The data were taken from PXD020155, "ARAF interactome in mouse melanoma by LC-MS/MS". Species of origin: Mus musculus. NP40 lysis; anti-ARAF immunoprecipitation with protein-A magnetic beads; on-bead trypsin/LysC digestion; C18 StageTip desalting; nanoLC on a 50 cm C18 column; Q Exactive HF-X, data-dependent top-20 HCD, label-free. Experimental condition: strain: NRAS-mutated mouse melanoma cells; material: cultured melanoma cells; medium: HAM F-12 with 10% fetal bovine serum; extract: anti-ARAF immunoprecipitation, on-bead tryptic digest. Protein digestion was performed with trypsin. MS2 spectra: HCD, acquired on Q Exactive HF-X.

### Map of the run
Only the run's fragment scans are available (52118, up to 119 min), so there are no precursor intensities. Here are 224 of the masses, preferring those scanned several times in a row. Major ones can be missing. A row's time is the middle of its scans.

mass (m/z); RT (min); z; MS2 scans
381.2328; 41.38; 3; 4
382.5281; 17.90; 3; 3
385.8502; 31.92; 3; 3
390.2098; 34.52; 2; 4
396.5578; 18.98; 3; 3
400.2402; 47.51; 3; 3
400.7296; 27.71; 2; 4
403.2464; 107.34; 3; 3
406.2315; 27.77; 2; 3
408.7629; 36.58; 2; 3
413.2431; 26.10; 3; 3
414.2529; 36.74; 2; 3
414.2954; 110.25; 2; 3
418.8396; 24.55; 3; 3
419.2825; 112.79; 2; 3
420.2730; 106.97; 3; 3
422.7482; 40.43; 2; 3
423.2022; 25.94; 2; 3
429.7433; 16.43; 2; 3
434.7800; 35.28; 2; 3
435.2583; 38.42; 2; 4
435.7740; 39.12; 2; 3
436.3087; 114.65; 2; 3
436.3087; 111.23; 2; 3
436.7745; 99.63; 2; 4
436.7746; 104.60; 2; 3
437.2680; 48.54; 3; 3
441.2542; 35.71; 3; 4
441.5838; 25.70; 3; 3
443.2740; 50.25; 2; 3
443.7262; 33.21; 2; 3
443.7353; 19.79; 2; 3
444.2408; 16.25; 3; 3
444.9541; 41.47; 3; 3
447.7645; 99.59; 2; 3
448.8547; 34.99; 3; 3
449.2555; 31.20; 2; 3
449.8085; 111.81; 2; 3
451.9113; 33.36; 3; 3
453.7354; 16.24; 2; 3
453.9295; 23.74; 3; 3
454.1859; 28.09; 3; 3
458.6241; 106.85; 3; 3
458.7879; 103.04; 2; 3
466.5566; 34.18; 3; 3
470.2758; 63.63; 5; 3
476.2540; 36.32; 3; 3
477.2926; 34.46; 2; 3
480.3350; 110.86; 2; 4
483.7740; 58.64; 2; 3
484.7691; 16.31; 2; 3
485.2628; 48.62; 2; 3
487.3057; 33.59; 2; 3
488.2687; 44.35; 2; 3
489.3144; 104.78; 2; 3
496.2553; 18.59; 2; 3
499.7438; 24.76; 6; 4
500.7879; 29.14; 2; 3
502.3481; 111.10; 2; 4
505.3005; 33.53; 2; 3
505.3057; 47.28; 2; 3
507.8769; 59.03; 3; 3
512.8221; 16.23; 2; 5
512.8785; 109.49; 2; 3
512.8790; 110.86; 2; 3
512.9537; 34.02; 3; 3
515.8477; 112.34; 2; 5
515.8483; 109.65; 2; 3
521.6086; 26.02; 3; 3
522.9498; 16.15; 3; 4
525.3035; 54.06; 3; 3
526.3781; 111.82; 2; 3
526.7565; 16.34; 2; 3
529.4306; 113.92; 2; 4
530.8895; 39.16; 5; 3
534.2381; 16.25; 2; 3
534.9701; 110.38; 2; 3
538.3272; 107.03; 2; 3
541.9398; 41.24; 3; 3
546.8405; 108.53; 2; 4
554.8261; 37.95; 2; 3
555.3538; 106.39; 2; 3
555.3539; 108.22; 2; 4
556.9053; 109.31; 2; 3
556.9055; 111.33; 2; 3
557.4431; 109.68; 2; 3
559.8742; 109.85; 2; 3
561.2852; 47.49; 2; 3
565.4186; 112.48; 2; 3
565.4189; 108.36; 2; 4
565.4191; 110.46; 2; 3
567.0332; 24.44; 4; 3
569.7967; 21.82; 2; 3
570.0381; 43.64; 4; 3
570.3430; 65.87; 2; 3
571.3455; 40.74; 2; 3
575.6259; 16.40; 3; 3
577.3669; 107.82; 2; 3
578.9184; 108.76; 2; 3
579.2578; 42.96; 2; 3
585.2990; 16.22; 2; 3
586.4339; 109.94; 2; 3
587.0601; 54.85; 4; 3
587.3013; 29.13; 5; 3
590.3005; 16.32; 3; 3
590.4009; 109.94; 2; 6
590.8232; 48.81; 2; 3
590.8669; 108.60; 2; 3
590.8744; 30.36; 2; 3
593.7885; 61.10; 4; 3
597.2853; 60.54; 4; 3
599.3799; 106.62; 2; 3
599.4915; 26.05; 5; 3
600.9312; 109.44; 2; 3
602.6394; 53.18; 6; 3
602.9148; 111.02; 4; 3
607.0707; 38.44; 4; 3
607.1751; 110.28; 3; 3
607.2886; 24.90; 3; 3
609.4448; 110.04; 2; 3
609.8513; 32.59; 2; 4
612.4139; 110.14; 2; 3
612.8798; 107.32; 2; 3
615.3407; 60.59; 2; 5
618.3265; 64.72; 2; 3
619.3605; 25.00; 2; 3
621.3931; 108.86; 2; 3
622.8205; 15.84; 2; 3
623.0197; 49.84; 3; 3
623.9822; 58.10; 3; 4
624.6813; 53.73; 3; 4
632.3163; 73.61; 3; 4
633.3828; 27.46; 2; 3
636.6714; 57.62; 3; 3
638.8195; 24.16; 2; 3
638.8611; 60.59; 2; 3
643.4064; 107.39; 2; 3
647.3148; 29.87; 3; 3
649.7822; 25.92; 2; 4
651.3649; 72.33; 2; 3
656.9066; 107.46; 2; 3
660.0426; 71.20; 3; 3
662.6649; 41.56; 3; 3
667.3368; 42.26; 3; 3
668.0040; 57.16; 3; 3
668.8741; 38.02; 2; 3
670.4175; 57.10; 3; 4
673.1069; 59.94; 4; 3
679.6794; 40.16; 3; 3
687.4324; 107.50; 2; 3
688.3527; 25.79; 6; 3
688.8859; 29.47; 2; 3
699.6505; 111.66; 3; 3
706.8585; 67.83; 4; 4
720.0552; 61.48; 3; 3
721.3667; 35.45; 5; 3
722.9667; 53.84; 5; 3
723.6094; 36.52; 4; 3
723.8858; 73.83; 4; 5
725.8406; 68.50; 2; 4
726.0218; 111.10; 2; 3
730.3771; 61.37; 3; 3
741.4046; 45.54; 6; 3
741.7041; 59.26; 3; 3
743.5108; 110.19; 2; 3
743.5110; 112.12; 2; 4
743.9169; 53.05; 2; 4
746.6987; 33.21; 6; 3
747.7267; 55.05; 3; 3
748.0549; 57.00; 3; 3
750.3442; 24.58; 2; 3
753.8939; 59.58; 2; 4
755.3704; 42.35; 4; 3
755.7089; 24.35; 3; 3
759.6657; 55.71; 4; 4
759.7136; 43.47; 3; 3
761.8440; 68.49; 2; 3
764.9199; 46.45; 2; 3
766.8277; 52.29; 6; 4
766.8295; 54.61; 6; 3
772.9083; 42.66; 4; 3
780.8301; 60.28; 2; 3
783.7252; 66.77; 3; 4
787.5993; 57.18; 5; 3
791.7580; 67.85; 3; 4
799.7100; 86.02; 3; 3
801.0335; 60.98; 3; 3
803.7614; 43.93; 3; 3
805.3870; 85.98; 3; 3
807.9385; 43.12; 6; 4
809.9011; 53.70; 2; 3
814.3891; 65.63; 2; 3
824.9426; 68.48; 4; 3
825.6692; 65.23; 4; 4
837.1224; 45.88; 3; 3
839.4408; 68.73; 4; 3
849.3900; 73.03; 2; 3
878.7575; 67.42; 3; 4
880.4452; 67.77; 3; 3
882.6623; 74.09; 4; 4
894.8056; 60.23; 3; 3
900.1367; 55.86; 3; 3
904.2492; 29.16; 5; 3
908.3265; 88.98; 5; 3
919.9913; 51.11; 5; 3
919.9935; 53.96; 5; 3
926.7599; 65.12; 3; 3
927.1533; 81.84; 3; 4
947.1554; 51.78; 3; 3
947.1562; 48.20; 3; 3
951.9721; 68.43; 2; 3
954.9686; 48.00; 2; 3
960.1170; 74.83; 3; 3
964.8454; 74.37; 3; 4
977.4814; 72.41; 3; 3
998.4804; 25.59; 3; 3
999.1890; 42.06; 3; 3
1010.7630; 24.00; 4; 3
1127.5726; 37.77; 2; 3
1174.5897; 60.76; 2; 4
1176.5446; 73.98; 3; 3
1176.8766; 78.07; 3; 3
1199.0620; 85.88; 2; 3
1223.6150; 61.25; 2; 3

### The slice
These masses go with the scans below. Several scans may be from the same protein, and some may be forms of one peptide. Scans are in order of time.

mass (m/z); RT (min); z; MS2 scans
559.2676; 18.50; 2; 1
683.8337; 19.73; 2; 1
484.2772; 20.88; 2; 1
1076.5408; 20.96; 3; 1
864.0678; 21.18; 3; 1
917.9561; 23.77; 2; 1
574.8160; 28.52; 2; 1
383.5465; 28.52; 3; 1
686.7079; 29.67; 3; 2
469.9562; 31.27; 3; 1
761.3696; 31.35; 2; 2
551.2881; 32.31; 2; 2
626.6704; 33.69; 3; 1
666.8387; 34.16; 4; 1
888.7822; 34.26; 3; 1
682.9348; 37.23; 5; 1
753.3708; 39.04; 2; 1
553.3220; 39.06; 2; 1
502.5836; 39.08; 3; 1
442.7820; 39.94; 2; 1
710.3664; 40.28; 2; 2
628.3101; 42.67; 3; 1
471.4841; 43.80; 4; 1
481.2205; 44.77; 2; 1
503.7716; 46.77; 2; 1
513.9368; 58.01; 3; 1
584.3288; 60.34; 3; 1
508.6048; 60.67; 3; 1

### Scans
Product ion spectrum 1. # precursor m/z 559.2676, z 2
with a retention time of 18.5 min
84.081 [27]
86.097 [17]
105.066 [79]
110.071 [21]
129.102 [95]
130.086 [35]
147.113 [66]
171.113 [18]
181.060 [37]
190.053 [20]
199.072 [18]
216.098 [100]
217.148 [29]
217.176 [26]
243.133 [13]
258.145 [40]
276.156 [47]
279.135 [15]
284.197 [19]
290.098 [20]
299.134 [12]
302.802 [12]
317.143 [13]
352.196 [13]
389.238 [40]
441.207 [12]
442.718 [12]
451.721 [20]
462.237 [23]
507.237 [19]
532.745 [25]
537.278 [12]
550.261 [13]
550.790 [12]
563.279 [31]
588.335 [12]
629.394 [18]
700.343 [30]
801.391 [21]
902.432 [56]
Top candidate: SQTTHTWEK - 0.99
Matched peaks: y1 (147.113) | y2 (276.156) | y3 (462.237) | y4 (563.279) | y5 (700.343) | y6 (801.391) | y7 (902.432) | y7++ (451.721) | b2 (216.098) | b3 (317.143) | y1-H2O (129.102) | y1-NH3 (130.086) | y2-H2O (258.145) | y7-H2O++ (442.718) | y8-NH3++ (507.237) | b2-NH3 (199.072) | b3-H2O (299.134) | p-H2O++ (550.261) | int(TTHT) (441.207) | imm(K-NH3) (84.081) | imm(H) (110.071)

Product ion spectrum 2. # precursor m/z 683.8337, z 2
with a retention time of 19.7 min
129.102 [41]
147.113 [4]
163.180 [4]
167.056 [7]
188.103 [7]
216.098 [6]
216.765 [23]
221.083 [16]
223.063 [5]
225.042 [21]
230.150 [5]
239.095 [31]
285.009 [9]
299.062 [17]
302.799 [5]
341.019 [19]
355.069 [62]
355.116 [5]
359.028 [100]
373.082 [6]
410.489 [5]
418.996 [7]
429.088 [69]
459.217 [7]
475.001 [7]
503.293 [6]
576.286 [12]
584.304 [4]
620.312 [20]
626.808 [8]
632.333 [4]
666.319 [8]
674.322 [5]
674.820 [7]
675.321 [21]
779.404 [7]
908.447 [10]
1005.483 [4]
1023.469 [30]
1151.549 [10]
Top candidate: NTKDEFEERAK - 0.99
Matched peaks: y1 (147.113) | y4 (503.293) | y5 (632.333) | y6 (779.404) | y7 (908.447) | y8 (1023.469) | y9 (1151.549) | y9++ (576.286) | y10++ (626.808) | b2 (216.098) | b4 (459.217) | y1-H2O (129.102) | a2 (188.103) | p-H2O++ (674.820) | p-NH3++ (675.321)

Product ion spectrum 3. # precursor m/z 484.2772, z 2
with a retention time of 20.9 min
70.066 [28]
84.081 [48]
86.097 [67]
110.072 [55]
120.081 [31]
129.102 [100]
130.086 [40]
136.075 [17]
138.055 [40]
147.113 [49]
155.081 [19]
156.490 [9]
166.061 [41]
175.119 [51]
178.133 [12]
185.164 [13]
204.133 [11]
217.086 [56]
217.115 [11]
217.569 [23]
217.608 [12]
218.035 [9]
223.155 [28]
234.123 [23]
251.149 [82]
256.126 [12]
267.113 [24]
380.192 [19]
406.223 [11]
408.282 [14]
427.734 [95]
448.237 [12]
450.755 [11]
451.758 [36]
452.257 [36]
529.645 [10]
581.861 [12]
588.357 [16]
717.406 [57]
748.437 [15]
Top candidate: LHEWVKR - 0.90
Matched peaks: y1 (175.119) | y4 (588.357) | y5 (717.406) | y6++ (427.734) | b2 (251.149) | b3 (380.192) | a2 (223.155) | imm(K-NH3) (84.081) | imm(L/I) (86.097) | imm(H) (110.072)

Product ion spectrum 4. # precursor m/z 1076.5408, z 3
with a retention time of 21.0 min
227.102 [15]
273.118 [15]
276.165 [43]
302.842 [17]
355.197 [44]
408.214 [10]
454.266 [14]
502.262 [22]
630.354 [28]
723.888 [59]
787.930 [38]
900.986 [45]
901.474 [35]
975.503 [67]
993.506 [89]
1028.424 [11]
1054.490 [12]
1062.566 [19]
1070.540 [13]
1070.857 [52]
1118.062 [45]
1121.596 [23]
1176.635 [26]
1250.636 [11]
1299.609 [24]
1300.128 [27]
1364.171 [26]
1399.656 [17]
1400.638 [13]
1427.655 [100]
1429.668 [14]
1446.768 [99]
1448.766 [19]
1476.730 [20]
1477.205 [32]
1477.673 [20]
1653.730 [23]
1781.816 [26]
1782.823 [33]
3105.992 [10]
Top candidate: SNAVSPTRNEENGAPEKPVEKPHEKPETR - 0.90
Matched peaks: y2 (276.165) | y4 (502.262) | y5 (630.354) | y8 (993.506) | y9 (1121.596) | y10 (1250.636) | y12 (1446.768) | y12++ (723.888) | y13++ (787.930) | y15++ (900.986) | b3 (273.118) | b12 (1299.609) | b14 (1427.655) | b16 (1653.730) | b17 (1781.816) | b21++ (1118.062) | b27++ (1476.730) | y8-H2O (975.503) | a14 (1399.656) | p-H2O+++ (1070.540) | p-NH3+++ (1070.857) | int(PE) (227.102) | int(PEK) (355.197) | int(EKPV) (454.266) | b17 isotope (1782.823)

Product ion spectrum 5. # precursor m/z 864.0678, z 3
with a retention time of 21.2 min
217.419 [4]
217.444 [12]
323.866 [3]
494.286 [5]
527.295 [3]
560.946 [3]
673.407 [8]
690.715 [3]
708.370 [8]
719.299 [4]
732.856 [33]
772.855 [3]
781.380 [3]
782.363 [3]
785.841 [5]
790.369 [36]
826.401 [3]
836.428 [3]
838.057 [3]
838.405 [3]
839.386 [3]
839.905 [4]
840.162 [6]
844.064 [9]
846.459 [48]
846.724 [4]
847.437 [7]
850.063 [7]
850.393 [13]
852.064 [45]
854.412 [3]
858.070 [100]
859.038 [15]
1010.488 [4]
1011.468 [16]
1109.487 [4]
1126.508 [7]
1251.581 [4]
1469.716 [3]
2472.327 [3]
Top candidate: unidentified

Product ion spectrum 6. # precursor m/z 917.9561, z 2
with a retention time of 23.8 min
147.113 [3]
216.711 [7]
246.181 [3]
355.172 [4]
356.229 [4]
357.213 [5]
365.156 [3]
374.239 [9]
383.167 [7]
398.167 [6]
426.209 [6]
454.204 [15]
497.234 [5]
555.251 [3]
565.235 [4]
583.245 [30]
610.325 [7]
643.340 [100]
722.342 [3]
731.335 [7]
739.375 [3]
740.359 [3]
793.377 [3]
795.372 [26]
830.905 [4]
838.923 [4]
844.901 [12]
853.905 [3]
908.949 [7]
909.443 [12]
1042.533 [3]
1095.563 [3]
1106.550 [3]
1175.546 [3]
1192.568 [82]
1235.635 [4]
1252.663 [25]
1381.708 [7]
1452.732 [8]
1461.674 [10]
Top candidate: TGSHAEPLARGDPGDQVK - 0.99
Matched peaks: y1 (147.113) | y2 (246.181) | y3 (374.239) | y6 (643.340) | y10 (1042.533) | y12 (1252.663) | y13 (1381.708) | y14 (1452.732) | y16++ (838.923) | b4 (383.167) | b5 (454.204) | b6 (583.245) | b8 (793.377) | b12 (1192.568) | b15 (1461.674) | b15++ (731.335) | b16++ (795.372) | b17++ (844.901) | y3-H2O (356.229) | y3-NH3 (357.213) | y7-H2O (740.359) | y12-NH3 (1235.635) | b4-H2O (365.156) | b6-H2O (565.235) | b12-NH3 (1175.546) | a4 (355.172) | a5 (426.209) | a6 (555.251) | p-H2O++ (908.949) | p-NH3++ (909.443) | int(PGDQ) (398.167) | int(PGDQV) (497.234) | int(PLARGD) (610.325)

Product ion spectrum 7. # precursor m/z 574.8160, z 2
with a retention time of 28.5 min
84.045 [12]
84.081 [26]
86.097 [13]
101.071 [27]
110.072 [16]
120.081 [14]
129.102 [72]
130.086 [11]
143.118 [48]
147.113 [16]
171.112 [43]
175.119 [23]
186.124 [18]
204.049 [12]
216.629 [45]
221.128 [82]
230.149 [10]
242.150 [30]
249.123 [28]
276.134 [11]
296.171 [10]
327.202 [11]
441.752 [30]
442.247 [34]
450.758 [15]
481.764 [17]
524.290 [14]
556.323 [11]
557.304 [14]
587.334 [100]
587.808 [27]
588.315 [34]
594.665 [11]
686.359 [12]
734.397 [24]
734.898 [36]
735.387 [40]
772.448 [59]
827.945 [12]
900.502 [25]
Top candidate: TFQGKPIMAR - 0.99
Matched peaks: y1 (175.119) | y5 (587.334) | y8 (900.502) | y8++ (450.758) | y9++ (524.290) | b2 (249.123) | y8-NH3++ (442.247) | a2 (221.128) | imm(Q-NH3) (84.045) | imm(K-NH3) (84.081) | imm(L/I) (86.097) | imm(Q) (101.071) | imm(F) (120.081)

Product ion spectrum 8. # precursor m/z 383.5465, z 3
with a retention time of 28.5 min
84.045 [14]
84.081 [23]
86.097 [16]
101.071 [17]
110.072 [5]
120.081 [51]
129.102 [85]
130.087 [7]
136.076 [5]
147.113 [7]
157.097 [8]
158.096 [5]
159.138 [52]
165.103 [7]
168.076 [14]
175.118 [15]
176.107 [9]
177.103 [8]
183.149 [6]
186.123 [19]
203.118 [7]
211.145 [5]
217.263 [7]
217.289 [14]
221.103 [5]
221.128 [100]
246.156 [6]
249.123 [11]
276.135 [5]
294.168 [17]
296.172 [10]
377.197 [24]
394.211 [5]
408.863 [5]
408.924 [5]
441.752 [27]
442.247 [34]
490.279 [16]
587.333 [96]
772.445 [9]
Same neutral mass as scan 7, at another charge and at about the same time. The peaks in common include that scan's b2, y1 and y5.
Top candidate: TFQGKPIMAR - 0.99
Matched peaks: y1 (175.118) | y2 (246.156) | y3 (377.197) | y4 (490.279) | y5 (587.333) | y5++ (294.168) | b2 (249.123) | b7 (772.445) | y8-NH3++ (442.247) | a2 (221.128) | int(PI-CO) (183.149) | int(GK) (186.123) | int(PI) (211.145) | int(FQ) (276.135) | imm(Q-NH3) (84.045) | imm(K-NH3) (84.081) | imm(L/I) (86.097) | imm(Q) (101.071) | imm(F) (120.081)

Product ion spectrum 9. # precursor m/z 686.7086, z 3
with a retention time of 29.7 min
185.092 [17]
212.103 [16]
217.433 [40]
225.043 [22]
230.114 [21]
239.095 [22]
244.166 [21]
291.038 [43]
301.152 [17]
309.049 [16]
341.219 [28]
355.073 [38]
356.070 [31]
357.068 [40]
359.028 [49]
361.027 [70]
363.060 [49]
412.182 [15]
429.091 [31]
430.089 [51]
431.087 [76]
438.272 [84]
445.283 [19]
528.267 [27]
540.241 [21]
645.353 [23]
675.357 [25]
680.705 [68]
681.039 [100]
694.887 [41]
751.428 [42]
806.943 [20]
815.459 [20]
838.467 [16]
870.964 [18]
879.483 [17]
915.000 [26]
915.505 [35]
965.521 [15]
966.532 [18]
Top candidate: QTAQQIVSHVQNKGTPPPK - 0.99
Matched peaks: y2 (244.166) | y3 (341.219) | y4 (438.272) | y8 (838.467) | y9 (966.532) | y12++ (645.353) | y13++ (694.887) | y14++ (751.428) | y15++ (815.459) | y16++ (879.483) | y17++ (915.000) | y18++ (965.521) | b2 (230.114) | b3 (301.152) | y15-NH3++ (806.943) | y16-NH3++ (870.964) | b2-H2O (212.103) | b4-NH3 (412.182) | b5-NH3 (540.241) | p-H2O+++ (680.705) | p-NH3+++ (681.039) | y17++ isotope (915.505)

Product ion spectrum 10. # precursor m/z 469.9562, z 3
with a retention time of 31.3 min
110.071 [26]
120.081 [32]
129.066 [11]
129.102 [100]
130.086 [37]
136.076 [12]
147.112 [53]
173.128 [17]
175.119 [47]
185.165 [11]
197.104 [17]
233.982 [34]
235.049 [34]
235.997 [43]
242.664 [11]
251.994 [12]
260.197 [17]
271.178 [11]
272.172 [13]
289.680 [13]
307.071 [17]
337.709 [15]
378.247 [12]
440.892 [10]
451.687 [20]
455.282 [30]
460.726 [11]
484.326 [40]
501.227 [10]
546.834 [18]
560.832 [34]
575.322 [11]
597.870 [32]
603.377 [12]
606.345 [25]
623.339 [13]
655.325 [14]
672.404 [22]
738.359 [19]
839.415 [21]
Top candidate: GRPRGVISTPVIR - 0.90
Matched peaks: y1 (175.119) | y4 (484.326) | y4++ (242.664) | y6 (672.404) | y11++ (597.870) | b11++ (560.832) | y2-NH3 (271.178) | b2-NH3 (197.104) | b6-NH3 (606.345)

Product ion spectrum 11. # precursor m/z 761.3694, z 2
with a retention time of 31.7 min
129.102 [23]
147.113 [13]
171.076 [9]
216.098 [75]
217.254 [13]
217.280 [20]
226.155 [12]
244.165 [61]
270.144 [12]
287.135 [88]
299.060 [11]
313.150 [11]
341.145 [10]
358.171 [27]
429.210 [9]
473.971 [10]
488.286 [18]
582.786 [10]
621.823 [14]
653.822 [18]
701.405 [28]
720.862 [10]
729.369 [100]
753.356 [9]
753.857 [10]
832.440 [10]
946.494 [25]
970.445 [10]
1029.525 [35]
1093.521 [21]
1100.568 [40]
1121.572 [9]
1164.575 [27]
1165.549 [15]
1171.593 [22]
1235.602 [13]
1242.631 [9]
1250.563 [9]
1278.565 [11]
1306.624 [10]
Top candidate: TNAAAM[+15.9949]NMGRPFPK - 0.99
Matched peaks: y1 (147.113) | y2 (244.165) | y4 (488.286) | y6 (701.405) | y7 (832.440) | y8 (946.494) | y9 (1093.521) | y10 (1164.575) | y10++ (582.786) | y11 (1235.602) | y12 (1306.624) | y12++ (653.822) | b2 (216.098) | b3 (287.135) | b4 (358.171) | b5 (429.210) | b12 (1278.565) | y1-H2O (129.102) | y2-H2O (226.155) | y9-CH4SO (1029.525) | y10-CH4SO (1100.568) | y12-CH4SO (1242.631) | y12-CH4SO++ (621.823) | b4-NH3 (341.145) | b10-CH4SO (970.445) | p-CH4SO++ (729.369)

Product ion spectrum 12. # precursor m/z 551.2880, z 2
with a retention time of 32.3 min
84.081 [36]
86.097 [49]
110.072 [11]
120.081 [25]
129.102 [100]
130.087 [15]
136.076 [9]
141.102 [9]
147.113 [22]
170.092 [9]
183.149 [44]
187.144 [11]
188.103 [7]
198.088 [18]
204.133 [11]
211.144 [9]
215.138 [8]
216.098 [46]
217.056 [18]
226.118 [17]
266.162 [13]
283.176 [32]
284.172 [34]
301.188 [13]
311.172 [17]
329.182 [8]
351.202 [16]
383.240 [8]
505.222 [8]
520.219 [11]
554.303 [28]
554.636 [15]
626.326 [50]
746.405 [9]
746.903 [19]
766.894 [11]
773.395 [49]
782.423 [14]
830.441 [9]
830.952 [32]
Top candidate: GGTLFGGEVHK - 0.99
Matched peaks: y1 (147.113) | y2 (284.172) | y3 (383.240) | y6 (626.326) | y7 (773.395) | b3 (216.098) | b4 (329.182) | y1-H2O (129.102) | y1-NH3 (130.087) | y2-H2O (266.162) | b3-H2O (198.088) | b4-H2O (311.172) | a3 (188.103) | a4 (301.188) | int(TL-CO) (187.144) | int(TL) (215.138) | imm(K-NH3) (84.081) | imm(L/I) (86.097) | imm(H) (110.072) | imm(F) (120.081)

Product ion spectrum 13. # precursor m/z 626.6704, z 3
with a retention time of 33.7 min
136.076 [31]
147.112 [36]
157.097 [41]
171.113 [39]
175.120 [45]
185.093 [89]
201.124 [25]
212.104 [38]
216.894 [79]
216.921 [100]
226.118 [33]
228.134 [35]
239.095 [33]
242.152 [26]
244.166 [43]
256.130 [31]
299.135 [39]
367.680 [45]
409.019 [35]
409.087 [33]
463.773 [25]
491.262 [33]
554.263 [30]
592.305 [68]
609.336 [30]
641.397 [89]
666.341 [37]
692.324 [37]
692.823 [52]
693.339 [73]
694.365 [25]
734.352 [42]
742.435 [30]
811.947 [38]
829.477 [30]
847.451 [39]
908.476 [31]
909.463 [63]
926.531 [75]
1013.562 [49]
Top candidate: SPAPSNPTLSPSTPAKTPK - 0.99
Matched peaks: y1 (147.112) | y2 (244.166) | y6 (641.397) | y7 (742.435) | y8 (829.477) | y9 (926.531) | y9++ (463.773) | y10 (1013.562) | y16++ (811.947) | y17++ (847.451) | b2 (185.093) | b3 (256.130) | b6 (554.263) | b8-H2O (734.352) | a2 (157.097) | a3 (228.134) | int(LS) (201.124) | int(NP) (212.104) | int(PSN) (299.135)

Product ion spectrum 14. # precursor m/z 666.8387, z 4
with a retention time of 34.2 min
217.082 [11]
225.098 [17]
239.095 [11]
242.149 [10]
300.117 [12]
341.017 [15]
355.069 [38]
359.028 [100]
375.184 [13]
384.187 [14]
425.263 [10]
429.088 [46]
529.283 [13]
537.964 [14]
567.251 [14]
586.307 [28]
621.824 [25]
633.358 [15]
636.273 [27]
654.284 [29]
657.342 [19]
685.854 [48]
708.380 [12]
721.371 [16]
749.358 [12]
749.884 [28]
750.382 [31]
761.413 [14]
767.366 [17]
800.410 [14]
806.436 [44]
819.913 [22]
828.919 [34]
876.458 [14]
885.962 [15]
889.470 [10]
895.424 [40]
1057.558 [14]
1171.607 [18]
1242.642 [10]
Top candidate: SHSSPASLQLGTGAGAAGGPAQQHAHLR - 0.99
Matched peaks: y3 (425.263) | y5 (633.358) | y6 (761.413) | y7 (889.470) | y9 (1057.558) | y9++ (529.283) | y11 (1171.607) | y11++ (586.307) | y12 (1242.642) | y12++ (621.824) | y13++ (657.342) | y14++ (685.854) | y15++ (721.371) | y16++ (749.884) | y17++ (800.410) | y18++ (828.919) | b2 (225.098) | b6 (567.251) | b7 (654.284) | b8 (767.366) | b8++ (384.187) | b9 (895.424) | y18-H2O++ (819.913) | y19-H2O++ (876.458) | b7-H2O (636.273) | b8-H2O (749.358) | b8-H2O++ (375.184) | int(LQ) (242.149) | y16++ isotope (750.382)

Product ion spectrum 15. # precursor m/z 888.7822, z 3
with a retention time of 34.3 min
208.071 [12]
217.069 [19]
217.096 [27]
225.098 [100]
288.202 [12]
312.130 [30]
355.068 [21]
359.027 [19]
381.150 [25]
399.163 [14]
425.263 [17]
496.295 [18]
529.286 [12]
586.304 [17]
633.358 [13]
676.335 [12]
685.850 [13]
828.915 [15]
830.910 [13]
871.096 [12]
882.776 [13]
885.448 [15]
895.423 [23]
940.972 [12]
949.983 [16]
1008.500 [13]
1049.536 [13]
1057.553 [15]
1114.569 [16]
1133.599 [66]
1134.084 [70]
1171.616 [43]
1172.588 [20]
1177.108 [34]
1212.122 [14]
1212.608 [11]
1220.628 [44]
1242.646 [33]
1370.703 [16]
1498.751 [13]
Same neutral mass as scan 14, at another charge and at about the same time. Recurring here: scan 14's y5, y9, y9++, y11, y11++, y12, y14++ and y18++.
Top candidate: SHSSPASLQLGTGAGAAGGPAQQHAHLR - 0.99
Matched peaks: y2 (288.202) | y3 (425.263) | y4 (496.295) | y5 (633.358) | y9 (1057.553) | y9++ (529.286) | y10 (1114.569) | y11 (1171.616) | y11++ (586.304) | y12 (1242.646) | y14 (1370.703) | y14++ (685.850) | y16 (1498.751) | y18++ (828.915) | y19++ (885.448) | y22++ (1049.536) | y24++ (1133.599) | y25++ (1177.108) | y26++ (1220.628) | b2 (225.098) | b3 (312.130) | b4 (399.163) | b9 (895.423) | b10 (1008.500) | b15++ (676.335) | y20-NH3++ (940.972) | y26-NH3++ (1212.122) | b4-H2O (381.150) | p-H2O+++ (882.776)

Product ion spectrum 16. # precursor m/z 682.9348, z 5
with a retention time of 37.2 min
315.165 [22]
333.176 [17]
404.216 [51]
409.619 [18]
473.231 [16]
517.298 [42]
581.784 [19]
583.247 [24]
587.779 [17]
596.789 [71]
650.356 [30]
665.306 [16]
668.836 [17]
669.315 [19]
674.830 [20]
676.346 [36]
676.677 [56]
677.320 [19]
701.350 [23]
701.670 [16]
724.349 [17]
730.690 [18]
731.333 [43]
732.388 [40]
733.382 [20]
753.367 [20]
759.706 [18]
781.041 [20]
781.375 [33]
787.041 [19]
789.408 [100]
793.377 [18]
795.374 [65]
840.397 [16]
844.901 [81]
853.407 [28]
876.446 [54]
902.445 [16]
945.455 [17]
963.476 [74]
Relative to scan 6, this peptide measures about 1575.74 Da heavier. Shared peaks include scan 6's b6, b8, b15++, b16++ and b17++.
Top candidate: TGSHAEPLARGDPGDQVKVEGSSTASSGSQLAEGK - 0.90
Matched peaks: y3 (333.176) | y4 (404.216) | y5 (517.298) | y7 (732.388) | y8 (789.408) | y9 (876.446) | y10 (963.476) | b6 (583.247) | b8 (793.377) | b12++ (596.789) | b15++ (731.333) | b16++ (795.374) | b17++ (844.901) | b21+++ (701.350) | y3-H2O (315.165) | y10-H2O (945.455) | y10-H2O++ (473.231) | y15-H2O++ (674.830) | y18-NH3++ (853.407) | y19-H2O++ (902.445) | b12-H2O++ (587.779) | b14-NH3++ (665.306)

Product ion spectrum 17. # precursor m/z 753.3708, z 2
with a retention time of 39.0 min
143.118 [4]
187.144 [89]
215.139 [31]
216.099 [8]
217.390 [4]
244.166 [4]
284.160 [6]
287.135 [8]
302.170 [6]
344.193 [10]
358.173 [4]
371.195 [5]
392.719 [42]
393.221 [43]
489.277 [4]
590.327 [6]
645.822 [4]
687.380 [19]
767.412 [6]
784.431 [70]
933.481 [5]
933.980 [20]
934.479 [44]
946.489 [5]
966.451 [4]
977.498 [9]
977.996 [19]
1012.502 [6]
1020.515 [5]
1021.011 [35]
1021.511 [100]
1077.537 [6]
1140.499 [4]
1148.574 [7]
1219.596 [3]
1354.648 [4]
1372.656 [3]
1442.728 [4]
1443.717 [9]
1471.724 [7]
Compared with scan 11, this peptide measures about 16.00 Da lighter. The peaks in common include scan 11's b2, b3, b4, y2 and y8. Shifted by that mass, divided by the ion's charge: scan 11's y9 to 1077.537, y10 to 1148.574, y12++ to 645.822.
Top candidate: TNAAAMNMGRPFPK - 0.90
Matched peaks: y2 (244.166) | y8 (946.489) | y9 (1077.537) | y10 (1148.574) | y12++ (645.822) | b2 (216.099) | b3 (287.135) | b4 (358.173)
Apparently also in the isolation window: TLSSPSNRPSGEASVPPTSAVGR, charge 3, m/z 752.05; its peaks: b2 (215.139) | b3 (302.170) | y5 (489.277) | y6 (590.327) | y7 (687.380) | y8 (784.431)

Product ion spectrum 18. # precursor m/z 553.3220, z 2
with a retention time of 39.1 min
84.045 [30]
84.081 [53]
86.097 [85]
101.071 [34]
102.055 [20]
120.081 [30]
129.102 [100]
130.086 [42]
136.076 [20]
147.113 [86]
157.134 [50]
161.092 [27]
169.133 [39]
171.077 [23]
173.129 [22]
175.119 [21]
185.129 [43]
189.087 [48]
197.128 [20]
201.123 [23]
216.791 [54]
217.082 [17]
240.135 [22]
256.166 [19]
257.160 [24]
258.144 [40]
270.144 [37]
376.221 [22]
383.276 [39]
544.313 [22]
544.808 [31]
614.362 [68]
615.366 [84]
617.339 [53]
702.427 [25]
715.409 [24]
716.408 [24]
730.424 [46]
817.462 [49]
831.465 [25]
Top candidate: RLEAFLTQK - 0.99
Matched peaks: y1 (147.113) | y3 (376.221) | b5 (617.339) | b6 (730.424) | b7 (831.465) | y1-H2O (129.102) | y1-NH3 (130.086) | y2-H2O (257.160) | y2-NH3 (258.144) | a6 (702.427) | p-H2O++ (544.313) | p-NH3++ (544.808) | imm(E-H2O) (84.045) | imm(K-NH3) (84.081) | imm(L/I) (86.097) | imm(Q) (101.071) | imm(E) (102.055) | imm(F) (120.081)

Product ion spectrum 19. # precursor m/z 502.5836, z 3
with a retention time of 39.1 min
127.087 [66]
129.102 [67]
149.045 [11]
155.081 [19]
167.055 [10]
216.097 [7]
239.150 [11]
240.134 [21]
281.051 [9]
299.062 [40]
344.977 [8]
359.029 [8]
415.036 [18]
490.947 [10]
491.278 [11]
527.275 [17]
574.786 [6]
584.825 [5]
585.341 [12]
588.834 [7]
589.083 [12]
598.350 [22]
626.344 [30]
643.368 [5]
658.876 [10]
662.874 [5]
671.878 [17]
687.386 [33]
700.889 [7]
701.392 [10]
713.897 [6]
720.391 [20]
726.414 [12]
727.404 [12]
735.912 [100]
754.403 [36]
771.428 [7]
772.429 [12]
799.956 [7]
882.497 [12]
Top candidate: TNAAAMNMGRPFPK - 0.60
Matched peaks: y10++ (574.786) | b2 (216.097) | y1-H2O (129.102)

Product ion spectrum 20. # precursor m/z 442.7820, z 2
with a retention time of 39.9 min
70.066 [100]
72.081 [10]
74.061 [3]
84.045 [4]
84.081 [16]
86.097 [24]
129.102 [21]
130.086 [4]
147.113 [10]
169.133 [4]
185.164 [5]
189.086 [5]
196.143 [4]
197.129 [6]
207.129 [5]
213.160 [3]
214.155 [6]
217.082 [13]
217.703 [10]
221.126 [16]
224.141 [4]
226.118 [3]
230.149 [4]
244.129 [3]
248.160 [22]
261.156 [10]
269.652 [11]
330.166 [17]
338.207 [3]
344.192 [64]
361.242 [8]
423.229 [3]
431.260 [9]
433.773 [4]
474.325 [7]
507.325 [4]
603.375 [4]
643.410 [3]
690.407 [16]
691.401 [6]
Top candidate: QLIVLGNK - 0.80
Matched peaks: y1 (147.113) | y2 (261.156) | y4 (431.260) | y6 (643.410) | y1-H2O (129.102) | y1-NH3 (130.086) | y2-NH3 (244.129) | b2-H2O (224.141) | b3-NH3 (338.207) | a2 (214.155) | p-H2O++ (433.773) | imm(V) (72.081) | imm(Q-NH3) (84.045) | imm(K-NH3) (84.081) | imm(L/I) (86.097)

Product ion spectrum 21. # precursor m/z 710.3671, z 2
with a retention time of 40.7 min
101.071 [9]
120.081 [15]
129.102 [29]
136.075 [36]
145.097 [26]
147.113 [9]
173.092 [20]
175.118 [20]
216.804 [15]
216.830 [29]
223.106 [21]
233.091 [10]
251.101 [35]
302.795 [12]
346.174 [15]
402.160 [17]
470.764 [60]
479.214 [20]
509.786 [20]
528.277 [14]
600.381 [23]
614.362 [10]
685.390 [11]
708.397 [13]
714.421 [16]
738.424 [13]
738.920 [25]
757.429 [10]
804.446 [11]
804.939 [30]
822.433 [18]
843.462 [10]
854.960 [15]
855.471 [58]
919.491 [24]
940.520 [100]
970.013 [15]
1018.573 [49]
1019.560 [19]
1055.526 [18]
Top candidate: TANDPVNYLERK - 0.75
Matched peaks: y1 (147.113) | y5 (708.397) | y6 (822.433) | y8 (1018.573) | y8++ (509.786) | b2 (173.092) | b4 (402.160) | y1-H2O (129.102) | y6-H2O (804.446) | a2 (145.097) | imm(Y) (136.075)

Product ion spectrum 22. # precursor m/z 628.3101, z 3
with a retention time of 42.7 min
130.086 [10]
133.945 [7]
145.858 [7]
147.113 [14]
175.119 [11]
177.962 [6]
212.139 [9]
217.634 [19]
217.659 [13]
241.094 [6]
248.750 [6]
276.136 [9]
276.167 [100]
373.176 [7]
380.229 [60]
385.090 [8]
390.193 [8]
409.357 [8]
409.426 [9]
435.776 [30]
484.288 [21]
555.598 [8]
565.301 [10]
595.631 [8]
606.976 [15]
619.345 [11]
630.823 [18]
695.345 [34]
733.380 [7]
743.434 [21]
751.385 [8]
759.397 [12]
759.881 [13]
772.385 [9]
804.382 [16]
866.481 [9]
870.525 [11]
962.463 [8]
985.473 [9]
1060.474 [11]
Top candidate: FAM[+15.9949]KEMGTPDVRIDTR - 0.90
Matched peaks: y1 (175.119) | y2 (276.167) | y6++ (380.229) | y10++ (565.301) | y11++ (630.823) | y12++ (695.345) | y13++ (759.397) | b14++ (804.382) | b10-CH4SO (1060.474) | p-CH4SO+++ (606.976) | int(M[+15.9949]K) (276.136) | int(DVRI) (484.288)

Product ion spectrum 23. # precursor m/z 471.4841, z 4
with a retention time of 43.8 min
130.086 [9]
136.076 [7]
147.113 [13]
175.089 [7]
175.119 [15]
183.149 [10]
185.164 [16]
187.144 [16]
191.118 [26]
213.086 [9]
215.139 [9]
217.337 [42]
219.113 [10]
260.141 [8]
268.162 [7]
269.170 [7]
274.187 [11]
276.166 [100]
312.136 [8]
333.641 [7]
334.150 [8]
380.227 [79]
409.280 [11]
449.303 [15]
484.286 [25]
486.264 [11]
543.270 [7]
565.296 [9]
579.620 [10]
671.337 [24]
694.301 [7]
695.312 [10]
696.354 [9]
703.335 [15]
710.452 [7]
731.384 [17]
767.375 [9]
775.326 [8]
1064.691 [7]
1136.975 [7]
The same neutral mass as scan 22, in a different charge state. A modification may sit on another residue here, which would move the fragments between the two sites. Shared peaks include scan 22's y1, y2, y6++ and y10++.
Top candidate: FAMKEM[+15.9949]GTPDVRIDTR - 0.98
Matched peaks: y1 (175.119) | y2 (276.166) | y6++ (380.227) | y8++ (486.264) | y10++ (565.296) | y12++ (703.335) | y13++ (767.375) | b2 (219.113) | y12-CH4SO++ (671.337) | a2 (191.118) | int(PD) (213.086) | int(MK) (260.141) | int(DVRI) (484.286)

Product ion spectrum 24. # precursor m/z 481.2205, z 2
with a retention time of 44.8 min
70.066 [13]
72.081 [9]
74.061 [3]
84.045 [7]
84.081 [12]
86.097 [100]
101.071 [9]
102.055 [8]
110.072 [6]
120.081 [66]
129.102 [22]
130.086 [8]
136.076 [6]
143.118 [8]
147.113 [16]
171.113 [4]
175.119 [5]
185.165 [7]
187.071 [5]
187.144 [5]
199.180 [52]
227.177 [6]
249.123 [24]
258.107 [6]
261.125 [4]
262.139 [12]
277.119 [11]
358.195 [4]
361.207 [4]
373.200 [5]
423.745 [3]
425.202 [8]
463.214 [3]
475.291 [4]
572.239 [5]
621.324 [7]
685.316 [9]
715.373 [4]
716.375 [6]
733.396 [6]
Top candidate: FEIM[+15.9949]YDK - 0.99
Matched peaks: y1 (147.113) | y2 (262.139) | y3 (425.202) | y4 (572.239) | y5 (685.316) | b2 (277.119) | y1-H2O (129.102) | y1-NH3 (130.086) | y5-CH4SO (621.324) | a2 (249.123) | int(IM[+15.9949]) (261.125) | imm(E-H2O) (84.045) | imm(K-NH3) (84.081) | imm(L/I) (86.097) | imm(E) (102.055) | imm(F) (120.081) | imm(Y) (136.076)

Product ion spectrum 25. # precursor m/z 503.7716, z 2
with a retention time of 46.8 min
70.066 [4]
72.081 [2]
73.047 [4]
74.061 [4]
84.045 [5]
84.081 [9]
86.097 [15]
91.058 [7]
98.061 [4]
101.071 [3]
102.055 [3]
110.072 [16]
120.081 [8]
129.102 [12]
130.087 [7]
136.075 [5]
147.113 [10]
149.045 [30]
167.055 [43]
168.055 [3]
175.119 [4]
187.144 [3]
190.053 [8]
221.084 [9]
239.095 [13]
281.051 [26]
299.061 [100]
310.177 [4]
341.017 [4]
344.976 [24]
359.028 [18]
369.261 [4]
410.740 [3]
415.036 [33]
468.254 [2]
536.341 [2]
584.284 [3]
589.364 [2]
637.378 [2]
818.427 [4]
Top candidate: ADFHLIYK - 0.99
Matched peaks: y1 (147.113) | y2 (310.177) | y4 (536.341) | y6++ (410.740) | y7++ (468.254) | b5 (584.284) | y1-H2O (129.102) | y1-NH3 (130.087) | imm(K-NH3) (84.081) | imm(L/I) (86.097) | imm(H) (110.072) | imm(F) (120.081) | imm(Y) (136.075)

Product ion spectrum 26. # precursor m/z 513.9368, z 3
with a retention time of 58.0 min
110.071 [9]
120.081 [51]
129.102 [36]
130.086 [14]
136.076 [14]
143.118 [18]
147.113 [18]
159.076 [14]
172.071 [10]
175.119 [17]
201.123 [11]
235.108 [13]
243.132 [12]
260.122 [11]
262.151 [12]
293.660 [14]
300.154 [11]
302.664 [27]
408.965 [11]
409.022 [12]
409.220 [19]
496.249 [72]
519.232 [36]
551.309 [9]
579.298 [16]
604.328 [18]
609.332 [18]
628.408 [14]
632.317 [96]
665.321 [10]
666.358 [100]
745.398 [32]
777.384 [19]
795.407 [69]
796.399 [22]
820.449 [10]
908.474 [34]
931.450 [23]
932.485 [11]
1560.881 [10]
Top candidate: M[+15.9949]RQSILEGLSFSR - 0.99
Matched peaks: y1 (175.119) | y2 (262.151) | y3 (409.220) | y4 (496.249) | y5 (609.332) | y6 (666.358) | y7 (795.407) | y8 (908.474) | b4 (519.232) | b4++ (260.122) | b5 (632.317) | b6 (745.398) | b8 (931.450) | y7-H2O (777.384) | int(SI) (201.123) | int(SF) (235.108) | int(LE) (243.132) | int(LEG) (300.154) | imm(F) (120.081)

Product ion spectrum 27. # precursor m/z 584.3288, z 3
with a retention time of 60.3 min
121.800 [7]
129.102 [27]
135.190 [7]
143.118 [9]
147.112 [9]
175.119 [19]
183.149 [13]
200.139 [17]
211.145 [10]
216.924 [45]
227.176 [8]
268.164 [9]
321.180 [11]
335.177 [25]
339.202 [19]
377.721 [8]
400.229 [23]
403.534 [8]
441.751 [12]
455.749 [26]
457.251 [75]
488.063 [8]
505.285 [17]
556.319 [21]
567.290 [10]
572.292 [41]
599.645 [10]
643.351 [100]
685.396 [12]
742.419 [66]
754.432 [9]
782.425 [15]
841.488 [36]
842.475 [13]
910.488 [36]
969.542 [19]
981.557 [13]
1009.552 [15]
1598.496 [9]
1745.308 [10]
Top candidate: GGRGPFPLQVVSVGGPAR - 0.99
Matched peaks: y1 (175.119) | y4 (400.229) | y5 (457.251) | y6 (556.319) | y7 (643.351) | y8 (742.419) | y9 (841.488) | y10 (969.542) | b6 (572.292) | b7++ (335.177) | b8 (782.425) | b9 (910.488) | b9++ (455.749) | b10 (1009.552) | b10++ (505.285) | a8 (754.432) | a10 (981.557) | int(PL-CO) (183.149) | int(PL) (211.145) | int(PLQ) (339.202)

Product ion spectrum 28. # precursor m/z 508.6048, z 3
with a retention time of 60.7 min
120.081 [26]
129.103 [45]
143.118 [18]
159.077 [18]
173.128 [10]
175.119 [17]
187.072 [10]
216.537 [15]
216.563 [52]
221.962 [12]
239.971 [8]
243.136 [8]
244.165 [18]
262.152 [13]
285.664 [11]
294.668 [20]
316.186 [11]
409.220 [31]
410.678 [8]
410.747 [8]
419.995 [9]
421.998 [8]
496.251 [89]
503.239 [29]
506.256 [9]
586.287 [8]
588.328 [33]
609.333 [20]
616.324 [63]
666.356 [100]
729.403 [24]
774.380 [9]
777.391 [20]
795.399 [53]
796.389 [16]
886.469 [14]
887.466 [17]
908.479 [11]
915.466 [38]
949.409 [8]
Compared with scan 26, the neutral mass is about 16.00 Da lighter. Shared peaks include that scan's y1, y2, y3, y4, y5, y6, y7 and y8. Moved by the same mass: scan 26's b4 to 503.239, b5 to 616.324, b6 to 729.403, b8 to 915.466.
Top candidate: MRQSILEGLSFSR - 0.99
Matched peaks: y1 (175.119) | y2 (262.152) | y3 (409.220) | y4 (496.251) | y5 (609.333) | y6 (666.356) | y7 (795.399) | y8 (908.479) | b4 (503.239) | b5 (616.324) | b6 (729.403) | b8 (915.466) | y7-H2O (777.391) | a5 (588.328) | int(EG-CO) (159.077) | int(EG) (187.072) | int(LE) (243.136) | imm(F) (120.081)

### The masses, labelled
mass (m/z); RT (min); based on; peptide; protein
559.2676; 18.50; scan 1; SQTTHTWEK; Gvin1
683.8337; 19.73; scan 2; NTKDEFEERAK; Eif5b
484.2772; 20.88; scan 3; LHEWVKR; FAM120A
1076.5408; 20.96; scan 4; SNAVSPTRNEENGAPEKPVEKPHEKPETR; Larp4
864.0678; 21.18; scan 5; not assigned; -
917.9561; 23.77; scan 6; TGSHAEPLARGDPGDQVK; FAM120A
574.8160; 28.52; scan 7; TFQGKPIMAR; Larp4
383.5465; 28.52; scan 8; TFQGKPIMAR; Larp4
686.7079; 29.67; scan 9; QTAQQIVSHVQNKGTPPPK; FAM120A
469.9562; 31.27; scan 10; GRPRGVISTPVIR; FAM120A
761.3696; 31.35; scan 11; TNAAAM[+15.9949]NMGRPFPK; Larp4
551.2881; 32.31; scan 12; GGTLFGGEVHK; Tmpo
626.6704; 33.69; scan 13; SPAPSNPTLSPSTPAKTPK; Mybbp1a
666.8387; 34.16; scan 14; SHSSPASLQLGTGAGAAGGPAQQHAHLR; Wwtr1
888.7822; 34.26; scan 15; SHSSPASLQLGTGAGAAGGPAQQHAHLR; Wwtr1
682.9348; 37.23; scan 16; TGSHAEPLARGDPGDQVKVEGSSTASSGSQLAEGK; FAM120A
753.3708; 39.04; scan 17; TNAAAMNMGRPFPK; Larp4
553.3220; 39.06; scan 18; RLEAFLTQK; Map2k1 (or a close relative)
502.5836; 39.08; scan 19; TNAAAMNMGRPFPK (uncertain); Larp4, if the peptide is right
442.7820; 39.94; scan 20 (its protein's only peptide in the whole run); QLIVLGNK (uncertain); Noa1, if the peptide is right (rests on one peptide)
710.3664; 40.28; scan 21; TANDPVNYLERK (uncertain); Gvin1, if the peptide is right
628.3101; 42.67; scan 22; FAM[+15.9949]KEMGTPDVRIDTR; Rpl31
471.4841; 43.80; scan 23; FAMKEM[+15.9949]GTPDVRIDTR; Rpl31
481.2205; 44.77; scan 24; FEIM[+15.9949]YDK; Gvin1
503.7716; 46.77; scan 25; ADFHLIYK; Gvin1
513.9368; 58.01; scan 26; M[+15.9949]RQSILEGLSFSR; FAM120A
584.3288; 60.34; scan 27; GGRGPFPLQVVSVGGPAR; FAM120A
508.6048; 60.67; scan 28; MRQSILEGLSFSR; FAM120A

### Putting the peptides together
- Scans 1, 24 and 25: 3 peptides of Interferon-induced very large GTPase 1 (Gvin1, Q80SU7). These scans cover residues 64-72, 885-892 and 1948-1954 of its 2427 residues. Scan 21 may belong here too.
- Scans 3, 6, 9, 10, 16, 26, 27 and 28: 7 peptides of Constitutive coactivator of PPAR-gamma-like protein 1 (FAM120A, Q6A0A9). These scans cover residues 105-111, 117-135, 483-517, 836-848 and 963-993 of its 1112 residues.
- Scans 4, 7, 8, 11 and 17: 3 peptides of La-related protein 4 (Larp4, Q8BWW4). These scans cover residues 257-266, 354-367 and 638-666 of its 719 residues. Scan 19 may belong here too.